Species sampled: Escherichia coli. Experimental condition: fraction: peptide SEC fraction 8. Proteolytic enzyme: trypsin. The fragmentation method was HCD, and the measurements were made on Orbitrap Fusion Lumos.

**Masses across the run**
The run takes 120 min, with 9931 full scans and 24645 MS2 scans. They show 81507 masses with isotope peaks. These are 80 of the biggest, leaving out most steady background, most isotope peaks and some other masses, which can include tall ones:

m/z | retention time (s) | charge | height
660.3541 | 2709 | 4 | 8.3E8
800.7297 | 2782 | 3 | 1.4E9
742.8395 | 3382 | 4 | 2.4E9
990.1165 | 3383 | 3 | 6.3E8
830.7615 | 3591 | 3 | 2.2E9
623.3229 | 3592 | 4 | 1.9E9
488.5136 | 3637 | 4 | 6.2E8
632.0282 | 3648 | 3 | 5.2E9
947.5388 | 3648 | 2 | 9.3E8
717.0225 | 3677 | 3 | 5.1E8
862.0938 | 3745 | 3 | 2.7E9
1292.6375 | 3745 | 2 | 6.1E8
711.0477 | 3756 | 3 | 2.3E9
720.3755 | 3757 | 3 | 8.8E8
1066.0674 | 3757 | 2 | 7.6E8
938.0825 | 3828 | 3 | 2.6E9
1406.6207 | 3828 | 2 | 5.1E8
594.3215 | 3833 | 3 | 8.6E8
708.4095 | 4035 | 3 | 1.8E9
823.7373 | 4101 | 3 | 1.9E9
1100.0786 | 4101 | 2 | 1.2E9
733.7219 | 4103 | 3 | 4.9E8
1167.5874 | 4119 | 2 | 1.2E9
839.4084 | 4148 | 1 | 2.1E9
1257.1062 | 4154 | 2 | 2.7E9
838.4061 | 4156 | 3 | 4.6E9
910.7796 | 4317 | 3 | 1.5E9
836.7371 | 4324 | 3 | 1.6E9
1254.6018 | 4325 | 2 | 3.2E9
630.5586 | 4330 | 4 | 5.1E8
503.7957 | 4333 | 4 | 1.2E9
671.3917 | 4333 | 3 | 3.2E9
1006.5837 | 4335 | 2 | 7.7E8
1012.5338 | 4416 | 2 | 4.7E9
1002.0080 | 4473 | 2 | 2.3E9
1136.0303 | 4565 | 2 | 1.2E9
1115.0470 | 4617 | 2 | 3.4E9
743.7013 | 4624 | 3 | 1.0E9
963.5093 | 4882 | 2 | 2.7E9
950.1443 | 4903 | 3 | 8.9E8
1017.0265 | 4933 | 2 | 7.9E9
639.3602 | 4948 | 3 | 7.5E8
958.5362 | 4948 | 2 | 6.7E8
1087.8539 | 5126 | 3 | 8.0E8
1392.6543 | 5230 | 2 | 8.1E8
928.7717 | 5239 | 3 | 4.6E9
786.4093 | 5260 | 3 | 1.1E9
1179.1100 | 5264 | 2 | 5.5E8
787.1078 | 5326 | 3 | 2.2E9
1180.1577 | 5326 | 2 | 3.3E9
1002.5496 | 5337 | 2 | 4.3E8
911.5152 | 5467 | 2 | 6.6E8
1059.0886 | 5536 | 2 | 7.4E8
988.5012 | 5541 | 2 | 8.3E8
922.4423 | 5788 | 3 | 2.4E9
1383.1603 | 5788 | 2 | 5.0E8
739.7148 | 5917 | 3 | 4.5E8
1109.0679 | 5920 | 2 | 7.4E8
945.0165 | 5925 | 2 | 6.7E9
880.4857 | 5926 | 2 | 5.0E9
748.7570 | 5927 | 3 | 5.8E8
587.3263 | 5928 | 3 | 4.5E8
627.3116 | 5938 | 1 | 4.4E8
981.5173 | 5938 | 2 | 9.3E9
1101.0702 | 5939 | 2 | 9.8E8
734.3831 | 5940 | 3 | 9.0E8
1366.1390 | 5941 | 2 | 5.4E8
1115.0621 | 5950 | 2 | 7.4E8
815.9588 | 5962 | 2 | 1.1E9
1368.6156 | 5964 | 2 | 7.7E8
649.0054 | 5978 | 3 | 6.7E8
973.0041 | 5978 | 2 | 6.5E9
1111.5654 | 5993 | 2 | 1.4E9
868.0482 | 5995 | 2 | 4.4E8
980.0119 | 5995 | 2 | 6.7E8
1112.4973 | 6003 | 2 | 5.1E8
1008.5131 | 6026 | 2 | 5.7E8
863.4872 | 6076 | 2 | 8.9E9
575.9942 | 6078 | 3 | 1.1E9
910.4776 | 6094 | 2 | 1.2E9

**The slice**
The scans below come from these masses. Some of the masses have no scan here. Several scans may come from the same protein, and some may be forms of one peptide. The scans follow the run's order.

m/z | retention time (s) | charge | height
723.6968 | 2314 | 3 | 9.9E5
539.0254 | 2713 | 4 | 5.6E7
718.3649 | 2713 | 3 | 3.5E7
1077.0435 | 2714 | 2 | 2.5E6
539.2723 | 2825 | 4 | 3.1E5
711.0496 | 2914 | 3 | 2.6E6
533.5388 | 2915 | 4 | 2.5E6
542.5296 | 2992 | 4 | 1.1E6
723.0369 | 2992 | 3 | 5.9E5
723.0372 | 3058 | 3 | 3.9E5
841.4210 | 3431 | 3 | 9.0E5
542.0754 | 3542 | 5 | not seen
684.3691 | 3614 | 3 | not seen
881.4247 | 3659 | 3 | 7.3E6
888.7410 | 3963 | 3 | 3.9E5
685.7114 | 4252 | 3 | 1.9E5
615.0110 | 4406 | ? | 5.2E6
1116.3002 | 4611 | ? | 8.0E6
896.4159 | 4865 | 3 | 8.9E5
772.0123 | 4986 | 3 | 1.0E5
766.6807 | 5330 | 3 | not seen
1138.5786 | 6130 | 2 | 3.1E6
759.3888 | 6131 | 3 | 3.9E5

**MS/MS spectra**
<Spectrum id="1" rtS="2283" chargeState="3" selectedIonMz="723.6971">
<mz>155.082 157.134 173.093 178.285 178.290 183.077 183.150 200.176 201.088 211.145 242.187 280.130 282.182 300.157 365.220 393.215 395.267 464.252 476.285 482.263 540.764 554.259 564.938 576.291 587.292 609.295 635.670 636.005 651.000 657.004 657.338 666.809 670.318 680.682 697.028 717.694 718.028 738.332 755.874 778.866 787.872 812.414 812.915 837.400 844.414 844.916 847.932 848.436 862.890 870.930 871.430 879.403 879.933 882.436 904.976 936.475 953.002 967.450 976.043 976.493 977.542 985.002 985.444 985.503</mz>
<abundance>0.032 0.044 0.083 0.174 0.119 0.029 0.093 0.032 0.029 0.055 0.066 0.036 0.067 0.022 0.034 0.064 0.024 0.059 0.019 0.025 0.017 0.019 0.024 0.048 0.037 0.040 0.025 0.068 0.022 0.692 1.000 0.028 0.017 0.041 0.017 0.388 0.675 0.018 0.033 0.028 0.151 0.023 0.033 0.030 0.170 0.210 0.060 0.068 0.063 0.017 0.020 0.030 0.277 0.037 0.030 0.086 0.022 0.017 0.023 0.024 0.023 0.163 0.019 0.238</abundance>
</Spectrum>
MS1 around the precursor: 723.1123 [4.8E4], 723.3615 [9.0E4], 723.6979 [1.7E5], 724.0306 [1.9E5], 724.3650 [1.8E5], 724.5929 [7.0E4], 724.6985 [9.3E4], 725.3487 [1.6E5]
Peptide call: EAPLAIELDHDKVMNM[Oxidation]QAK, 55%; else EAPLAIELDHDKVM[Oxidation]NMQAK, 45%
Explained peaks, assuming the first:
738.33 → y6
837.40 → y7
540.76 → y9 2+
609.30 → y10 2+
666.81 → y11 2+
787.87 → y13 2+
844.41 → y14 2+
879.93 → y15 2+
936.48 → y16 2+
985.00 → y17 2+
657.00 → y17 3+
680.68 → y18 3+
201.09 → b2
482.26 → b5
755.87 → y13-CH4SO 2+
778.87 → y13-H2O 2+
812.41 → y14-CH4SO 2+
847.93 → y15-CH4SO 2+
870.93 → y15-H2O 2+
953.00 → y17-CH4SO 2+
976.49 → y17-NH3 2+
183.08 → b2-H2O
280.13 → b3-H2O
393.22 → b4-H2O
464.25 → b5-H2O
173.09 → a2
717.69 → p-H2O 3+
718.03 → p-NH3 3+
183.15 → internal PL-CO
211.15 → internal PL
282.18 → internal APL
395.27 → internal PLAI
657.34 → y17 3+ M+1
812.92 → y14-CH4SO 2+ M+1
844.92 → y14 2+ M+1
848.44 → y15-CH4SO 2+ M+1
871.43 → y15-H2O 2+ M+1
985.50 → y17 2+ M+1

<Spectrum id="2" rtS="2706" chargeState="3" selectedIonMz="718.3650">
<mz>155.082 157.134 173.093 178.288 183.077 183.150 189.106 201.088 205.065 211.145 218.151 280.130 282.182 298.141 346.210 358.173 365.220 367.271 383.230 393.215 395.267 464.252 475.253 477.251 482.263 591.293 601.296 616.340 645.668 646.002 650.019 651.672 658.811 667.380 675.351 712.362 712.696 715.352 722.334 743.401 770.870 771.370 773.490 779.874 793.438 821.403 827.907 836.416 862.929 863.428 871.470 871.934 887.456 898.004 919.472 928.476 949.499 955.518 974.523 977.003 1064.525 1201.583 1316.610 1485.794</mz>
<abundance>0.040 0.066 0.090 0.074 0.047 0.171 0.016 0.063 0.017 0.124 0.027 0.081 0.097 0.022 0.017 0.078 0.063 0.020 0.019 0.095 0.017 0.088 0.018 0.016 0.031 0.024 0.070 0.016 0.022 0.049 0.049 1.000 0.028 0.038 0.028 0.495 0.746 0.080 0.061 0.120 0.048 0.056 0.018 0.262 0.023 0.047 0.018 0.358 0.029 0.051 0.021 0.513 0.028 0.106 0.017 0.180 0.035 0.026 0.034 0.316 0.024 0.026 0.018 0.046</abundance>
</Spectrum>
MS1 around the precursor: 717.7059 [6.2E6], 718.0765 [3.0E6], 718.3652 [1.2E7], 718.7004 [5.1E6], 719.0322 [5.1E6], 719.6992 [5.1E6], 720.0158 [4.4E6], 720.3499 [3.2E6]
Peptide call: EAPLAIELDHDKVMNMQAK, 99%
Explained peaks:
218.15 → y2
346.21 → y3
477.25 → y4
591.29 → y5
722.33 → y6
821.40 → y7
949.50 → y8
475.25 → y8 2+
1064.53 → y9
1201.58 → y10
601.30 → y10 2+
1316.61 → y11
658.81 → y11 2+
715.35 → y12 2+
779.87 → y13 2+
836.42 → y14 2+
871.93 → y15 2+
928.48 → y16 2+
977.00 → y17 2+
651.67 → y17 3+
675.35 → y18 3+
201.09 → b2
298.14 → b3
482.26 → b5
770.87 → y13-H2O 2+
827.91 → y14-NH3 2+
862.93 → y15-H2O 2+
863.43 → y15-NH3 2+
919.47 → y16-H2O 2+
183.08 → b2-H2O
280.13 → b3-H2O
393.22 → b4-H2O
464.25 → b5-H2O
173.09 → a2
712.36 → p-H2O 3+
712.70 → p-NH3 3+
183.15 → internal PL-CO
211.15 → internal PL
282.18 → internal APL
395.27 → internal PLAI
771.37 → y13-H2O 2+ M+1

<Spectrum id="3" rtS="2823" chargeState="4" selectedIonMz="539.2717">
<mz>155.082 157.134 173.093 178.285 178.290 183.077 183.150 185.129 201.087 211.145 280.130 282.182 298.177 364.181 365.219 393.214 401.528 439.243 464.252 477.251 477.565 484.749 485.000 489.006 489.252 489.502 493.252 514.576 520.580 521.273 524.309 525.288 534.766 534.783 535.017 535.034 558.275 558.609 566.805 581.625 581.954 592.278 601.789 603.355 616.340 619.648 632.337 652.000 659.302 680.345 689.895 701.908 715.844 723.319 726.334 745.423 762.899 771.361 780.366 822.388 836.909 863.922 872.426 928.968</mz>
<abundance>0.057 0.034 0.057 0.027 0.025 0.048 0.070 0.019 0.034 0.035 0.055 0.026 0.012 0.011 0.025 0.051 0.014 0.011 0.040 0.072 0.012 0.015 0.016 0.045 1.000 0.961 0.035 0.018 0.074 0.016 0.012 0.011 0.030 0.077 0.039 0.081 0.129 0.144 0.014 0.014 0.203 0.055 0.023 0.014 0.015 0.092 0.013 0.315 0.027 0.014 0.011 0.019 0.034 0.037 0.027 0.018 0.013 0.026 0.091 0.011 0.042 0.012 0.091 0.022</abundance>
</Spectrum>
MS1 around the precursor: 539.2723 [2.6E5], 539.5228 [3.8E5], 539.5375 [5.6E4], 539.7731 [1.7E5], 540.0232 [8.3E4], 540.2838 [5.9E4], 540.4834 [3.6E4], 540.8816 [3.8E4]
Against scan 2, the neutral mass is about 0.98 Da heavier. The peaks in common include that scan's b2 and y4. Shifted by that mass, divided by the ion's charge: scan 2's y5 to 592.28, y6 to 723.32, y7 to 822.39, y10 2+ to 601.79, y11 2+ to 659.30.
Peptide call: EAPLAIELDHDKVMN[Deamidated]MQAK, 98%
Explained peaks:
477.25 → y4
592.28 → y5
723.32 → y6
822.39 → y7
601.79 → y10 2+
401.53 → y10 3+
659.30 → y11 2+
715.84 → y12 2+
477.57 → y12 3+
780.37 → y13 2+
520.58 → y13 3+
836.91 → y14 2+
558.28 → y14 3+
872.43 → y15 2+
581.95 → y15 3+
928.97 → y16 2+
619.65 → y16 3+
652.00 → y17 3+
489.25 → y17 4+
201.09 → b2
771.36 → y13-H2O 2+
183.08 → b2-H2O
280.13 → b3-H2O
393.21 → b4-H2O
464.25 → b5-H2O
173.09 → a2
534.77 → p-H2O 4+
535.02 → p-NH3 4+
282.18 → internal APL
524.31 → internal PLAIE
489.50 → y17 4+ M+1
558.61 → y14 3+ M+1

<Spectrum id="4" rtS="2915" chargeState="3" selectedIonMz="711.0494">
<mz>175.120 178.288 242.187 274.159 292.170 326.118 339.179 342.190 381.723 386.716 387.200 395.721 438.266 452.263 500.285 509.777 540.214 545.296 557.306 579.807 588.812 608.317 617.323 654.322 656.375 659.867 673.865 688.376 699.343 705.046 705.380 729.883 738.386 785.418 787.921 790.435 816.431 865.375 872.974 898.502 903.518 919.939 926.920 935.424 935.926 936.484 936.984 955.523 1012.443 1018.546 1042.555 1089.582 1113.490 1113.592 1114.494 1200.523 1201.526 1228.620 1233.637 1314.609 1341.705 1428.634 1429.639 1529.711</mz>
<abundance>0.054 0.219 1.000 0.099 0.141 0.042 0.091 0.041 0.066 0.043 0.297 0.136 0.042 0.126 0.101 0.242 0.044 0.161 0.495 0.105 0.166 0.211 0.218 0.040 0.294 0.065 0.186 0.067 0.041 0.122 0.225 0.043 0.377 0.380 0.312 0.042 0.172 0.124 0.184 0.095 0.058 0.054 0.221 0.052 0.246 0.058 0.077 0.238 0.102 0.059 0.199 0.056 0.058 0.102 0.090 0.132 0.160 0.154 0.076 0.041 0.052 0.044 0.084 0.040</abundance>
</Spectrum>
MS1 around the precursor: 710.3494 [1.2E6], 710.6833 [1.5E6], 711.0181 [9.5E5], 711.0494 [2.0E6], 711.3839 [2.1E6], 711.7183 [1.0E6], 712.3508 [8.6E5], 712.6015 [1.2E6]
Peptide call: ANRPHTLIDASGLEVGLPDR, 99%
Explained peaks:
175.12 → y1
387.20 → y3
500.29 → y4
557.31 → y5
656.38 → y6
785.42 → y7
898.50 → y8
955.52 → y9
1042.56 → y10
1113.59 → y11
1228.62 → y12
1341.71 → y13
342.19 → b3
339.18 → b6 2+
790.44 → b7
395.72 → b7 2+
903.52 → b8
452.26 → b8 2+
1018.55 → b9
509.78 → b9 2+
1089.58 → b10
545.30 → b10 2+
588.81 → b11 2+
1233.64 → b12
617.32 → b12 2+
673.87 → b13 2+
738.39 → b14 2+
787.92 → b15 2+
816.43 → b16 2+
872.97 → b17 2+
386.72 → b7-H2O 2+
579.81 → b11-H2O 2+
608.32 → b12-H2O 2+
705.05 → p-H2O 3+
705.38 → p-NH3 3+

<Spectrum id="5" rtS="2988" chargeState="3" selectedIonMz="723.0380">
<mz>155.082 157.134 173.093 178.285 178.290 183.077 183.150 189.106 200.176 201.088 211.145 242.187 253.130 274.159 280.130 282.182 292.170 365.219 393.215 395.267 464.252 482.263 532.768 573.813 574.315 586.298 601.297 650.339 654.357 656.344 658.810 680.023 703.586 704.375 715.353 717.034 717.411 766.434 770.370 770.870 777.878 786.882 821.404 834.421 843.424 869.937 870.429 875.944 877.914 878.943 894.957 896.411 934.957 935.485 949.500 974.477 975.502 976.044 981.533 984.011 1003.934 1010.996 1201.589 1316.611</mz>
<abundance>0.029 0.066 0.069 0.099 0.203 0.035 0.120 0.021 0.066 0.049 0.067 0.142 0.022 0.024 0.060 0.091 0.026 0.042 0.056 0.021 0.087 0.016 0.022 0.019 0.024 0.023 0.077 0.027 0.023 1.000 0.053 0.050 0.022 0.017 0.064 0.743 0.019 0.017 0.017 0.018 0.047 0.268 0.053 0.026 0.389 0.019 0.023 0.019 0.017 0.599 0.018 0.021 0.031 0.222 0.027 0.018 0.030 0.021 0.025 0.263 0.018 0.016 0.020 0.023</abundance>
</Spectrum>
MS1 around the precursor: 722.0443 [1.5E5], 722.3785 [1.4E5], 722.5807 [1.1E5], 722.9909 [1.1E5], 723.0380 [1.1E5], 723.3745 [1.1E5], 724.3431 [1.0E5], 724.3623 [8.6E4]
Against scan 2, this peptide measures about 14.02 Da heavier. Shared peaks include that scan's b5, y7, y8, y10, y10 2+, y11, y11 2+ and y12 2+. Shifted by that mass, divided by the ion's charge: that scan's y13 2+ to 786.88, y14 2+ to 843.42, y15 2+ to 878.94, y16 2+ to 935.49, y17 2+ to 984.01.
Peptide call: EAPLAIE[Methyl]LDHDKVMNMQAK, 90%
Explained peaks:
821.40 → y7
949.50 → y8
532.77 → y9 2+
1201.59 → y10
601.30 → y10 2+
1316.61 → y11
658.81 → y11 2+
715.35 → y12 2+
786.88 → y13 2+
843.42 → y14 2+
878.94 → y15 2+
935.49 → y16 2+
984.01 → y17 2+
656.34 → y17 3+
680.02 → y18 3+
201.09 → b2
482.26 → b5
1011.00 → b18 2+
777.88 → y13-H2O 2+
834.42 → y14-H2O 2+
869.94 → y15-H2O 2+
870.43 → y15-NH3 2+
975.50 → y17-NH3 2+
183.08 → b2-H2O
280.13 → b3-H2O
393.22 → b4-H2O
464.25 → b5-H2O
173.09 → a2
717.03 → p-H2O 3+
183.15 → internal PL-CO
211.15 → internal PL
282.18 → internal APL
395.27 → internal PLAI

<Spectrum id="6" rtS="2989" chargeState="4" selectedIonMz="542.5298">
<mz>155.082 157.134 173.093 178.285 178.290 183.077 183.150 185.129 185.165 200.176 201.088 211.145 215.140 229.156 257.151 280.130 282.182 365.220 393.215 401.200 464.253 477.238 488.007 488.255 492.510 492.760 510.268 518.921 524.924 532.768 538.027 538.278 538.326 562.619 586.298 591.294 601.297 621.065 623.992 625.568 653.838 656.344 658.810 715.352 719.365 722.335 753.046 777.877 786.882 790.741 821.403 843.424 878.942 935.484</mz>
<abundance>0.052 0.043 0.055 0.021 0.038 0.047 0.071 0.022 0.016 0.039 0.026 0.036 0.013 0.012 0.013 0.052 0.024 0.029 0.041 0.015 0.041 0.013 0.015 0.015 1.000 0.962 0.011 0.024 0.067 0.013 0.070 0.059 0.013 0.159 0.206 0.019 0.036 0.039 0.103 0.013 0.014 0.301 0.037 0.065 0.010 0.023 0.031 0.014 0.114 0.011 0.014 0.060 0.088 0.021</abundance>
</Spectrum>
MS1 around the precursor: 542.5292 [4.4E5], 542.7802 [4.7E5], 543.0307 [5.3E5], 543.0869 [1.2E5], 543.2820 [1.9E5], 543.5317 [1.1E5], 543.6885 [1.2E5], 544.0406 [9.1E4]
The same neutral mass as scan 5, at another charge and at about the same time. Recurring here: that scan's y10 2+, y11 2+, y12 2+, y13 2+, y14 2+, y15 2+, y16 2+ and y17 3+.
Peptide call: EAPLAIE[Methyl]LDHDKVMNMQAK, 90%
Explained peaks:
591.29 → y5
722.34 → y6
821.40 → y7
532.77 → y9 2+
601.30 → y10 2+
401.20 → y10 3+
658.81 → y11 2+
715.35 → y12 2+
477.24 → y12 3+
786.88 → y13 2+
524.92 → y13 3+
843.42 → y14 2+
562.62 → y14 3+
878.94 → y15 2+
586.30 → y15 3+
935.48 → y16 2+
623.99 → y16 3+
656.34 → y17 3+
492.51 → y17 4+
510.27 → y18 4+
201.09 → b2
777.88 → y13-H2O 2+
183.08 → b2-H2O
280.13 → b3-H2O
393.22 → b4-H2O
464.25 → b5-H2O
173.09 → a2
538.03 → p-H2O 4+
538.28 → p-NH3 4+
157.13 → internal LA-CO
183.15 → internal PL-CO
185.13 → internal LA
211.15 → internal PL
229.16 → internal IE[Methyl]-CO
257.15 → internal IE[Methyl]
282.18 → internal APL
538.33 → internal PLAIE[Methyl]
492.76 → y17 4+ M+1

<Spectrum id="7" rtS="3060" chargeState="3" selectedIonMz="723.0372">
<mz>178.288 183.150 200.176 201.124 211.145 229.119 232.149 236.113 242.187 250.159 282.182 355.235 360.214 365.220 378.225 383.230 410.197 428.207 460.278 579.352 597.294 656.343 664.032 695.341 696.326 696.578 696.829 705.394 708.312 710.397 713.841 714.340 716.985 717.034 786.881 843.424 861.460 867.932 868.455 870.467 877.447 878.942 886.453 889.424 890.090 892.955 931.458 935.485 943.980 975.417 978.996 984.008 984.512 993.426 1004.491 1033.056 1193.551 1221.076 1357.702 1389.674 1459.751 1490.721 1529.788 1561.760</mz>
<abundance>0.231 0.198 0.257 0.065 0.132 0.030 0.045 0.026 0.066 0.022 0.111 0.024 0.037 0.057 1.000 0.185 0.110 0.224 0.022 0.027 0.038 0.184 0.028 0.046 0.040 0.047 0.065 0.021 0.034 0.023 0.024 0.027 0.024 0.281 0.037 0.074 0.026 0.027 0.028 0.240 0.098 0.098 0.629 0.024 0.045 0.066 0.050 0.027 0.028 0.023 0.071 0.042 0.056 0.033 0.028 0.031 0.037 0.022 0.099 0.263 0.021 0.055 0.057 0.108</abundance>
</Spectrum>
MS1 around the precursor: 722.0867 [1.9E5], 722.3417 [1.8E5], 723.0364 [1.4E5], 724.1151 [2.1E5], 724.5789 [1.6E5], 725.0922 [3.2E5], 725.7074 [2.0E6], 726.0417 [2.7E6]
Peptide call: EAPLAIE[Methyl]LDHDKVMNMQAK, 20%; else EAPLAIELDHD[Methyl]KVMNMQAK, 10%; else EAPLAIELD[Methyl]HDKVMNMQAK, 10%
Explained peaks, assuming the first:
786.88 → y13 2+
843.42 → y14 2+
878.94 → y15 2+
935.49 → y16 2+
984.01 → y17 2+
656.34 → y17 3+
201.12 → y2-NH3
717.03 → p-H2O 3+
984.51 → y17 2+ M+1

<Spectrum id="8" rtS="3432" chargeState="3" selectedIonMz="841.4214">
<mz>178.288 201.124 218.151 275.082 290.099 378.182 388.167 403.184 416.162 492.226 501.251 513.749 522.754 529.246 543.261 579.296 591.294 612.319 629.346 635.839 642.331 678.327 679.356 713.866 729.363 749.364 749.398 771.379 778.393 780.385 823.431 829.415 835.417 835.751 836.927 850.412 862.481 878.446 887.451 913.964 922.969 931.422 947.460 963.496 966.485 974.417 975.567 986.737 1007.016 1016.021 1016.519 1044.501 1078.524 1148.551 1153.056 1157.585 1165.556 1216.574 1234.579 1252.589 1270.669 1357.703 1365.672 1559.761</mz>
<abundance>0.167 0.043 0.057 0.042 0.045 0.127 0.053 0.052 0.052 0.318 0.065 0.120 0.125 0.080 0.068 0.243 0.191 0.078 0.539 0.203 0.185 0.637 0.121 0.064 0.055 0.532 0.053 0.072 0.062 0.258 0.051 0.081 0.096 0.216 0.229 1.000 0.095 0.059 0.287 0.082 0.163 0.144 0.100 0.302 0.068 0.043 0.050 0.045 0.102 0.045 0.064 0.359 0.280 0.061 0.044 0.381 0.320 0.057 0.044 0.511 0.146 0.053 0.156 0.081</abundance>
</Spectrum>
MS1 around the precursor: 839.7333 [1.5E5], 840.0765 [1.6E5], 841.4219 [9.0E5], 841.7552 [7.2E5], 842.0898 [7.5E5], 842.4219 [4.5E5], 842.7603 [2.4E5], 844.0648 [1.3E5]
Peptide call: NLC[Carbamidomethyl]KIPC[Carbamidomethyl]SALLSSDITASVNC[Carbamidomethyl]AK, 75%
Explained peaks:
218.15 → y2
378.18 → y3
492.23 → y4
591.29 → y5
678.33 → y6
749.36 → y7
850.41 → y8
963.50 → y9
1078.52 → y10
1165.56 → y11
1252.59 → y12
1365.67 → y13
947.46 → y18 2+
388.17 → b3
629.35 → b5
1044.50 → b9
522.75 → b9 2+
1157.59 → b10
579.30 → b10 2+
1270.67 → b11
635.84 → b11 2+
1357.70 → b12
679.36 → b12 2+
1559.76 → b14
780.39 → b14 2+
836.93 → b15 2+
887.45 → b16 2+
922.97 → b17 2+
966.49 → b18 2+
1016.02 → b19 2+
1153.06 → b21 2+
201.12 → y2-NH3
1234.58 → y12-H2O
612.32 → b5-NH3
513.75 → b9-H2O 2+
713.87 → b13-H2O 2+
771.38 → b14-H2O 2+
878.45 → b16-H2O 2+
913.96 → b17-H2O 2+
1007.02 → b19-H2O 2+
835.42 → p-H2O 3+
835.75 → p-NH3 3+
275.08 → internal NC[Carbamidomethyl]
290.10 → internal SSD
403.18 → internal LSSD
416.16 → internal PC[Carbamidomethyl]SA
529.25 → internal PC[Carbamidomethyl]SAL
642.33 → internal PC[Carbamidomethyl]SALL
1016.52 → b19 2+ M+1

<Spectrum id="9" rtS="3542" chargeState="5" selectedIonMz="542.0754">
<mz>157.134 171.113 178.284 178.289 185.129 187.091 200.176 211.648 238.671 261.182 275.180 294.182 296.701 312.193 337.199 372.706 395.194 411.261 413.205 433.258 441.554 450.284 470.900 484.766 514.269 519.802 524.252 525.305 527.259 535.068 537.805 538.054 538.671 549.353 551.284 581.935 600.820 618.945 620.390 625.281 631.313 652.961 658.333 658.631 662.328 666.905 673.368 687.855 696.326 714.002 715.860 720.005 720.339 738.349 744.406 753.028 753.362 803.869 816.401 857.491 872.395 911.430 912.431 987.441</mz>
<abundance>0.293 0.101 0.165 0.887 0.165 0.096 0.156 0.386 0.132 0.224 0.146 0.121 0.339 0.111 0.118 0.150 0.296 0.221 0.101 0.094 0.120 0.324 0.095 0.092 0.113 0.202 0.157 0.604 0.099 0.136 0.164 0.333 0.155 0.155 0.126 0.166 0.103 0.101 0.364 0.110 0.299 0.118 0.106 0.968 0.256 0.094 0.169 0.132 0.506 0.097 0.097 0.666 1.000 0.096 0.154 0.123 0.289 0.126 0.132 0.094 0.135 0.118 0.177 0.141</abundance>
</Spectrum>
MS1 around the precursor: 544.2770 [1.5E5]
Peptide call: KHAIVAITEHMC[Carbamidomethyl]DVDELAHFIEK, 99%
Explained peaks:
673.37 → y5
744.41 → y6
372.71 → y6 2+
857.49 → y7
551.28 → y9 2+
600.82 → y10 2+
658.33 → y11 2+
738.35 → y12 2+
803.87 → y13 2+
872.40 → y14 2+
581.94 → y14 3+
987.44 → y16 2+
658.63 → y16 3+
696.33 → y17 3+
720.01 → y18 3+
753.03 → y19 3+
337.20 → b3
450.28 → b4
549.35 → b5
275.18 → b5 2+
620.39 → b6
484.77 → y8-H2O 2+
433.26 → b4-NH3
538.67 → p-NH3 5+
527.26 → internal HFIE
720.34 → y18 3+ M+1
753.36 → y19 3+ M+1

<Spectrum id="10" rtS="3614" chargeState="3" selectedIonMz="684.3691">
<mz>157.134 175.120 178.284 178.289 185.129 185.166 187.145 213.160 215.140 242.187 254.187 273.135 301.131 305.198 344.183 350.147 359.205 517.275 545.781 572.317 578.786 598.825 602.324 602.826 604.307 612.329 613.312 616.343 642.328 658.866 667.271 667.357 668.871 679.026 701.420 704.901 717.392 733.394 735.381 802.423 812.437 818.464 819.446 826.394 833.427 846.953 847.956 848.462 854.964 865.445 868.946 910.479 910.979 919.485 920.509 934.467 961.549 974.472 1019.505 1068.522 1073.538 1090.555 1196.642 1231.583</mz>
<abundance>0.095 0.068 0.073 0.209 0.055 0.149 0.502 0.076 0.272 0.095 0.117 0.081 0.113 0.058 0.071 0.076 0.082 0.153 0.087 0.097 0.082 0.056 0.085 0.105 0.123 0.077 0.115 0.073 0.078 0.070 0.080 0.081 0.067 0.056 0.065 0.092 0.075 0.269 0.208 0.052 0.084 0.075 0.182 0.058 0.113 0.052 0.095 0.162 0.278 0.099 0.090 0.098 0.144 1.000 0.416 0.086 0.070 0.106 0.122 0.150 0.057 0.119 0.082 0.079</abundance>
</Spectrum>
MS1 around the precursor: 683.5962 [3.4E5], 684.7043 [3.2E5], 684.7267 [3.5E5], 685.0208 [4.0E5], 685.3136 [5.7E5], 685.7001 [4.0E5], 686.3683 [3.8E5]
Peptide call: AIAE[Methyl]HTDLPQILYNVPSR, 25%; else AIAEHTD[Methyl]LPQILYNVPSR, 10%
Explained peaks, assuming the first:
175.12 → y1
359.21 → y3
572.32 → y5
735.38 → y6
848.46 → y7
961.55 → y8
185.13 → b2
865.45 → b8
1090.56 → b10
545.78 → b10 2+
602.32 → b11 2+
658.87 → b12 2+
846.95 → b15 2+
1073.54 → b10-NH3
157.13 → a2
602.83 → b11 2+ M+1

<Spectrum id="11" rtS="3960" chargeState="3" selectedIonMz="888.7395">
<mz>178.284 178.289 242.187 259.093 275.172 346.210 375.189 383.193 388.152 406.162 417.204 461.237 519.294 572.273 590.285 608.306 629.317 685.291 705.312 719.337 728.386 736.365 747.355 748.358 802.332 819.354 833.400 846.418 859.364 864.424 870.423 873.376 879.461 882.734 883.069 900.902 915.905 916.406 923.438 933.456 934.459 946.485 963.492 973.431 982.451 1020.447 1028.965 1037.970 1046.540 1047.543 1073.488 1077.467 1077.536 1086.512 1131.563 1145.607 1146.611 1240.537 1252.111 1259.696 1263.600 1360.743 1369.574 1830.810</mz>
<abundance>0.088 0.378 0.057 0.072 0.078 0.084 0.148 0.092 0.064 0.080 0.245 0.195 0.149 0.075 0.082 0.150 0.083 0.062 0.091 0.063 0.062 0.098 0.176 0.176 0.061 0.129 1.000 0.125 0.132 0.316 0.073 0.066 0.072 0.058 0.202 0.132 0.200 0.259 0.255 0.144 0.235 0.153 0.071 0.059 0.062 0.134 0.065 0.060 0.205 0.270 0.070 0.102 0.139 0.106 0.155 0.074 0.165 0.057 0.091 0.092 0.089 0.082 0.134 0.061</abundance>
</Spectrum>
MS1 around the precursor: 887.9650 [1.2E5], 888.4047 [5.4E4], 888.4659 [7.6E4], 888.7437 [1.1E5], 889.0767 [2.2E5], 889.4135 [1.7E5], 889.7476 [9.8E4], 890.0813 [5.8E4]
Peptide call: EEFLADNPGIDAEDANVQQFN[Deamidated]AQK, 99%
Explained peaks:
275.17 → y2
346.21 → y3
461.24 → y4
608.31 → y5
736.37 → y6
864.42 → y7
963.49 → y8
1077.54 → y9
1263.60 → y11
923.44 → y17 2+
1037.97 → y19 2+
1073.49 → y20 2+
259.09 → b2
406.16 → b3
590.29 → b5
705.31 → b6
819.35 → b7
916.41 → b8
973.43 → b9
1086.51 → b10
719.34 → y6-NH3
1028.97 → y19-H2O 2+
388.15 → b3-H2O
572.27 → b5-H2O
802.33 → b7-NH3
882.73 → p-H2O 3+
883.07 → p-NH3 3+
383.19 → internal PGID

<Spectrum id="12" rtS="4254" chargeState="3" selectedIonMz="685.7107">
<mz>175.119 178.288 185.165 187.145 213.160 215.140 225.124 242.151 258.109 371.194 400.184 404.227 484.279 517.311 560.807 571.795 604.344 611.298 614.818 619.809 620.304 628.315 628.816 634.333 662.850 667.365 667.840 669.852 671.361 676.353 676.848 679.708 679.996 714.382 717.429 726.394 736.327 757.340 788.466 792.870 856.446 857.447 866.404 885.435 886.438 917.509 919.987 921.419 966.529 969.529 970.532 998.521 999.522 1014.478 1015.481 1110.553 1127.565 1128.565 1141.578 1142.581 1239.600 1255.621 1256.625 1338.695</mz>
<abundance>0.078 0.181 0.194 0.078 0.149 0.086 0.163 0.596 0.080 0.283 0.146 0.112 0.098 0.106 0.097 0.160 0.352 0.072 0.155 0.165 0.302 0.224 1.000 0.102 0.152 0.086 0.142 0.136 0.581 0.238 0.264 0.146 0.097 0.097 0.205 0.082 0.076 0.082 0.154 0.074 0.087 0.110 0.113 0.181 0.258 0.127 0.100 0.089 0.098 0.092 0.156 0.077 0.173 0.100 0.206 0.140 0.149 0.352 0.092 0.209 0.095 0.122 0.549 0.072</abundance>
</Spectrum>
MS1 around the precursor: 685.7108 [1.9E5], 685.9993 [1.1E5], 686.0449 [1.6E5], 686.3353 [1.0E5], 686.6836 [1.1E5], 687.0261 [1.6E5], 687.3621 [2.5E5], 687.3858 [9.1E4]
Peptide call: IPVIAGTGAN[Deamidated]ATAEAISLTQR, 75%
Explained peaks:
175.12 → y1
404.23 → y3
517.31 → y4
604.34 → y5
717.43 → y6
788.47 → y7
917.51 → y8
966.53 → b11
1338.70 → b15
970.53 → y9-H2O
679.71 → p-H2O 3+

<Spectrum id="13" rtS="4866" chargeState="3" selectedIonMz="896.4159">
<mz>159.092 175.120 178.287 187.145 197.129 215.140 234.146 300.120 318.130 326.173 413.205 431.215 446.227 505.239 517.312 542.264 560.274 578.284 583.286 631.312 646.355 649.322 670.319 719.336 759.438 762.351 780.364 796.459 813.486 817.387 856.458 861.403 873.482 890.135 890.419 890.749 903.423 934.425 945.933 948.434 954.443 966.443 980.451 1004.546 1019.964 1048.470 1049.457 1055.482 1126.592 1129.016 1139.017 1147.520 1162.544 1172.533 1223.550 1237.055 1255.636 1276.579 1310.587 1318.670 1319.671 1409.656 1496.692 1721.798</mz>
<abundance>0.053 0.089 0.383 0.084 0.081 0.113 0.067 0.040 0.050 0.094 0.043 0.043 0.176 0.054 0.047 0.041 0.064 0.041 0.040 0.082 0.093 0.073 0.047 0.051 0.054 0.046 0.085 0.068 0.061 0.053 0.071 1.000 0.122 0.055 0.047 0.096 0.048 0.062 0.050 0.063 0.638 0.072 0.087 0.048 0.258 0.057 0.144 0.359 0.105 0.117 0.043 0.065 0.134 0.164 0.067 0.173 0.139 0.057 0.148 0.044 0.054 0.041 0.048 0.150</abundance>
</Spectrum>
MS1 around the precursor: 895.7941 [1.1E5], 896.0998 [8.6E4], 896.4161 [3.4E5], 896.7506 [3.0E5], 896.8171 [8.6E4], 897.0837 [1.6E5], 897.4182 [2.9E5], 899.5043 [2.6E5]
Peptide call: LTESFAMWPGASVSGWYFSHPDSK, 99%
Explained peaks:
234.15 → y2
446.23 → y4
583.29 → y5
670.32 → y6
817.39 → y7
980.45 → y8
1223.55 → y10
1310.59 → y11
1409.66 → y12
1496.69 → y13
1721.80 → y16
861.40 → y16 2+
954.44 → y17 2+
1019.96 → y18 2+
1055.48 → y19 2+
1129.02 → y20 2+
1172.53 → y21 2+
1237.06 → y22 2+
215.14 → b2
431.22 → b4
578.28 → b5
649.32 → b6
780.36 → b7
966.44 → b8
945.93 → y17-NH3 2+
197.13 → b2-H2O
326.17 → b3-H2O
413.21 → b4-H2O
560.27 → b5-H2O
631.31 → b6-H2O
762.35 → b7-H2O
948.43 → b8-H2O
187.15 → a2
890.42 → p-H2O 3+
890.75 → p-NH3 3+
300.12 → internal PDS
318.13 → internal MW
159.09 → Imm-W

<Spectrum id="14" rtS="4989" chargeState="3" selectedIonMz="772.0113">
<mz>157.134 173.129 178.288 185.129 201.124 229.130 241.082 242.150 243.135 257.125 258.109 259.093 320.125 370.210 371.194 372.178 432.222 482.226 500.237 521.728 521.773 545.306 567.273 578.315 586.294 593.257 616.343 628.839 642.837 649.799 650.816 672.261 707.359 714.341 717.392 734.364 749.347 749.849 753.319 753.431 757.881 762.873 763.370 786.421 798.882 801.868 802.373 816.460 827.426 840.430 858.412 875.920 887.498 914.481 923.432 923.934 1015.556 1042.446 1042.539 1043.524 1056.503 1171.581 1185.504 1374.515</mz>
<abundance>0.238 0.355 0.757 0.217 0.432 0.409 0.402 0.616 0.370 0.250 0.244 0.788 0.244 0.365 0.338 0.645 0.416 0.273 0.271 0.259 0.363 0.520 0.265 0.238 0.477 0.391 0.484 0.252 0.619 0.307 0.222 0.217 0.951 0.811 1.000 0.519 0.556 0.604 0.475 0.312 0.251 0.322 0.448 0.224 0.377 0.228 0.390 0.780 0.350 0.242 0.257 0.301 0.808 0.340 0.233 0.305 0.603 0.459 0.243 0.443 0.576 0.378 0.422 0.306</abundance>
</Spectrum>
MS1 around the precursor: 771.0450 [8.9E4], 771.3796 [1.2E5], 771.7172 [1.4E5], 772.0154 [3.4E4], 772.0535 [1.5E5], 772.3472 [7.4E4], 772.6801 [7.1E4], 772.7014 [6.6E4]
Peptide call: AEGQPDAAM[Oxidation]EDGDALIFMNFR, 90%
Explained peaks:
567.27 → y4
714.34 → y5
827.43 → y6
258.11 → b3
1374.52 → b14

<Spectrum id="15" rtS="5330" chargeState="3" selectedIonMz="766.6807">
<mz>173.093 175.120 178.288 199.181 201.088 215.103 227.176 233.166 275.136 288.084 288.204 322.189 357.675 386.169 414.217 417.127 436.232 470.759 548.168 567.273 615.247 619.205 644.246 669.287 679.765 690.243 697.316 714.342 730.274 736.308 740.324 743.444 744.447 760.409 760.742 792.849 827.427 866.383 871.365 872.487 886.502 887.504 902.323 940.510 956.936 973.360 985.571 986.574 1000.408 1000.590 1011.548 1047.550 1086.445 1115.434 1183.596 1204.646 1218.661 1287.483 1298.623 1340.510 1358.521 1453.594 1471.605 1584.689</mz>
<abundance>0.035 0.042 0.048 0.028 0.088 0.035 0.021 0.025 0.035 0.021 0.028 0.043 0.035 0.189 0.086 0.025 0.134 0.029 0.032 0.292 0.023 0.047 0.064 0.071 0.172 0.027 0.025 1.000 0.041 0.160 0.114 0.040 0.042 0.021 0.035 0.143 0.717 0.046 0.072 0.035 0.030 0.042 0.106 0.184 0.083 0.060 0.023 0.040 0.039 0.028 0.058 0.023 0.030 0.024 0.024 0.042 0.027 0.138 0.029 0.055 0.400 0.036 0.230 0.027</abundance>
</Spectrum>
Against scan 14, the neutral mass is about 15.99 Da lighter. Shared peaks include scan 14's y4, y5 and y6. Shifted by that mass: that scan's b14 to 1358.52.
Peptide call: AEGQPDAAMEDGDALIFMNFR, 99%
Explained peaks:
175.12 → y1
322.19 → y2
436.23 → y3
567.27 → y4
714.34 → y5
357.68 → y5 2+
827.43 → y6
414.22 → y6 2+
940.51 → y7
470.76 → y7 2+
1011.55 → y8
1183.60 → y10
1298.62 → y11
956.94 → y17 2+
201.09 → b2
386.17 → b4
669.29 → b7
740.32 → b8
871.37 → b9
1000.41 → b10
1115.43 → b11
1287.48 → b13
1358.52 → b14
1471.61 → b15
1584.69 → b16
697.32 → y5-NH3
1340.51 → b14-H2O
1453.59 → b15-H2O
173.09 → a2
199.18 → internal LI-CO
227.18 → internal LI
288.08 → internal DGD
417.13 → internal EDGD
615.25 → internal PDAAME

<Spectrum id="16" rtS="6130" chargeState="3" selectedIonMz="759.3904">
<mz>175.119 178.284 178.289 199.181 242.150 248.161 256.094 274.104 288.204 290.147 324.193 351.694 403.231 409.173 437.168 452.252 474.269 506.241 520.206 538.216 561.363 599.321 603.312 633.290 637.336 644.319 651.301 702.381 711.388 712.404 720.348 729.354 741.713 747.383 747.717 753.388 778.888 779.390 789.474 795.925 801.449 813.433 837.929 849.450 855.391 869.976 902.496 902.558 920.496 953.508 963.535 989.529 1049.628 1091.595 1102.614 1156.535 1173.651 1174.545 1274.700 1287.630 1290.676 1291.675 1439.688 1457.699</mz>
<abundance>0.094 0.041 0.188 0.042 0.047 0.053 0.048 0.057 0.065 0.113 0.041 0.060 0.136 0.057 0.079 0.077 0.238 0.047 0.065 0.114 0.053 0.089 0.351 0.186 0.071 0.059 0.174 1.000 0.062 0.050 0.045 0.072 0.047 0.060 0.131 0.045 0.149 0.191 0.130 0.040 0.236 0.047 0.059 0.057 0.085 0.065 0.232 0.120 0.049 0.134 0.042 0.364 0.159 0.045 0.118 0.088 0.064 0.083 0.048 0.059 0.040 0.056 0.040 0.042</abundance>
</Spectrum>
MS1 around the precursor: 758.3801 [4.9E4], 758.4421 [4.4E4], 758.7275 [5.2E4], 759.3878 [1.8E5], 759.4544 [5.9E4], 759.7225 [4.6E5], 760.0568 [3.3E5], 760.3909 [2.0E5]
Peptide call: GTDYTIGFFTALSTVVEAIDR, 99%
Explained peaks:
175.12 → y1
290.15 → y2
403.23 → y3
474.27 → y4
603.31 → y5
702.38 → y6
351.69 → y6 2+
801.45 → y7
902.50 → y8
989.53 → y9
1102.61 → y10
1173.65 → y11
1274.70 → y12
711.39 → y13 2+
813.43 → y15 2+
869.98 → y16 2+
920.50 → y17 2+
274.10 → b3
437.17 → b4
538.22 → b5
651.30 → b6
855.39 → b8
1174.55 → b11
1287.63 → b12
256.09 → b3-H2O
520.21 → b5-H2O
633.29 → b6-H2O
1156.54 → b11-H2O
1457.70 → b14-H2O
409.17 → a4
753.39 → p-H2O 3+

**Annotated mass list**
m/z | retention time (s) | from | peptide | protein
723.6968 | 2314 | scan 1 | EAPLAIELDHDKVMNM[Oxidation]QAK (site uncertain) | rplY
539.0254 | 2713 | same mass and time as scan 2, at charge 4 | EAPLAIELDHDKVMNMQAK | rplY
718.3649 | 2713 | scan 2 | EAPLAIELDHDKVMNMQAK | rplY
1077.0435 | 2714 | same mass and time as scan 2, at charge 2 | EAPLAIELDHDKVMNMQAK | rplY
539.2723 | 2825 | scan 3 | EAPLAIELDHDKVMN[Deamidated]MQAK | rplY
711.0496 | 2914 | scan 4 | ANRPHTLIDASGLEVGLPDR | gpmI
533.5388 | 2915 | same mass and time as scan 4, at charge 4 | ANRPHTLIDASGLEVGLPDR | gpmI
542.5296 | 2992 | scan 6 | EAPLAIE[Methyl]LDHDKVMNMQAK | rplY
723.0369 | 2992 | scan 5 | EAPLAIE[Methyl]LDHDKVMNMQAK | rplY
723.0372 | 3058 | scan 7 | EAPLAIE[Methyl]LDHDKVMNMQAK (only a guess) | rplY, if the peptide is right
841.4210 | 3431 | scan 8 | NLC[Carbamidomethyl]KIPC[Carbamidomethyl]SALLSSDITASVNC[Carbamidomethyl]AK (uncertain) | -
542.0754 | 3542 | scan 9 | KHAIVAITEHMC[Carbamidomethyl]DVDELAHFIEK | pfkA
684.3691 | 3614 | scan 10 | AIAE[Methyl]HTDLPQILYNVPSR (only a guess) | dapA, if the peptide is right
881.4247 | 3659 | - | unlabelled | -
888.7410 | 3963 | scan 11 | EEFLADNPGIDAEDANVQQFN[Deamidated]AQK | msyB
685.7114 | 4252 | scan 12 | IPVIAGTGAN[Deamidated]ATAEAISLTQR (uncertain) | dapA, if the peptide is right
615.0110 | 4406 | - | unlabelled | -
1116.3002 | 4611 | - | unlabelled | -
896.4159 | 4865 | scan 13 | LTESFAMWPGASVSGWYFSHPDSK | metH
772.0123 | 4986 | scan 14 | AEGQPDAAM[Oxidation]EDGDALIFMNFR | gpmI
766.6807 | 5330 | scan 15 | AEGQPDAAMEDGDALIFMNFR | gpmI
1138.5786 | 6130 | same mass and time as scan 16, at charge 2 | GTDYTIGFFTALSTVVEAIDR | pfkA
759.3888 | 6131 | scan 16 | GTDYTIGFFTALSTVVEAIDR | pfkA

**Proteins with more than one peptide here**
- Scans 4, 14 and 15: 2 peptides of 2,3-bisphosphoglycerate-independent phosphoglycerate mutase (gpmI, Q8XDE9). These scans cover residues 40-59 and 243-263 of its 514 residues.
- Scans 9 and 16: 2 peptides of ATP-dependent 6-phosphofructokinase isozyme 1 (pfkA, P0A797). These scans cover residues 133-153 and 215-237 of its 320 residues.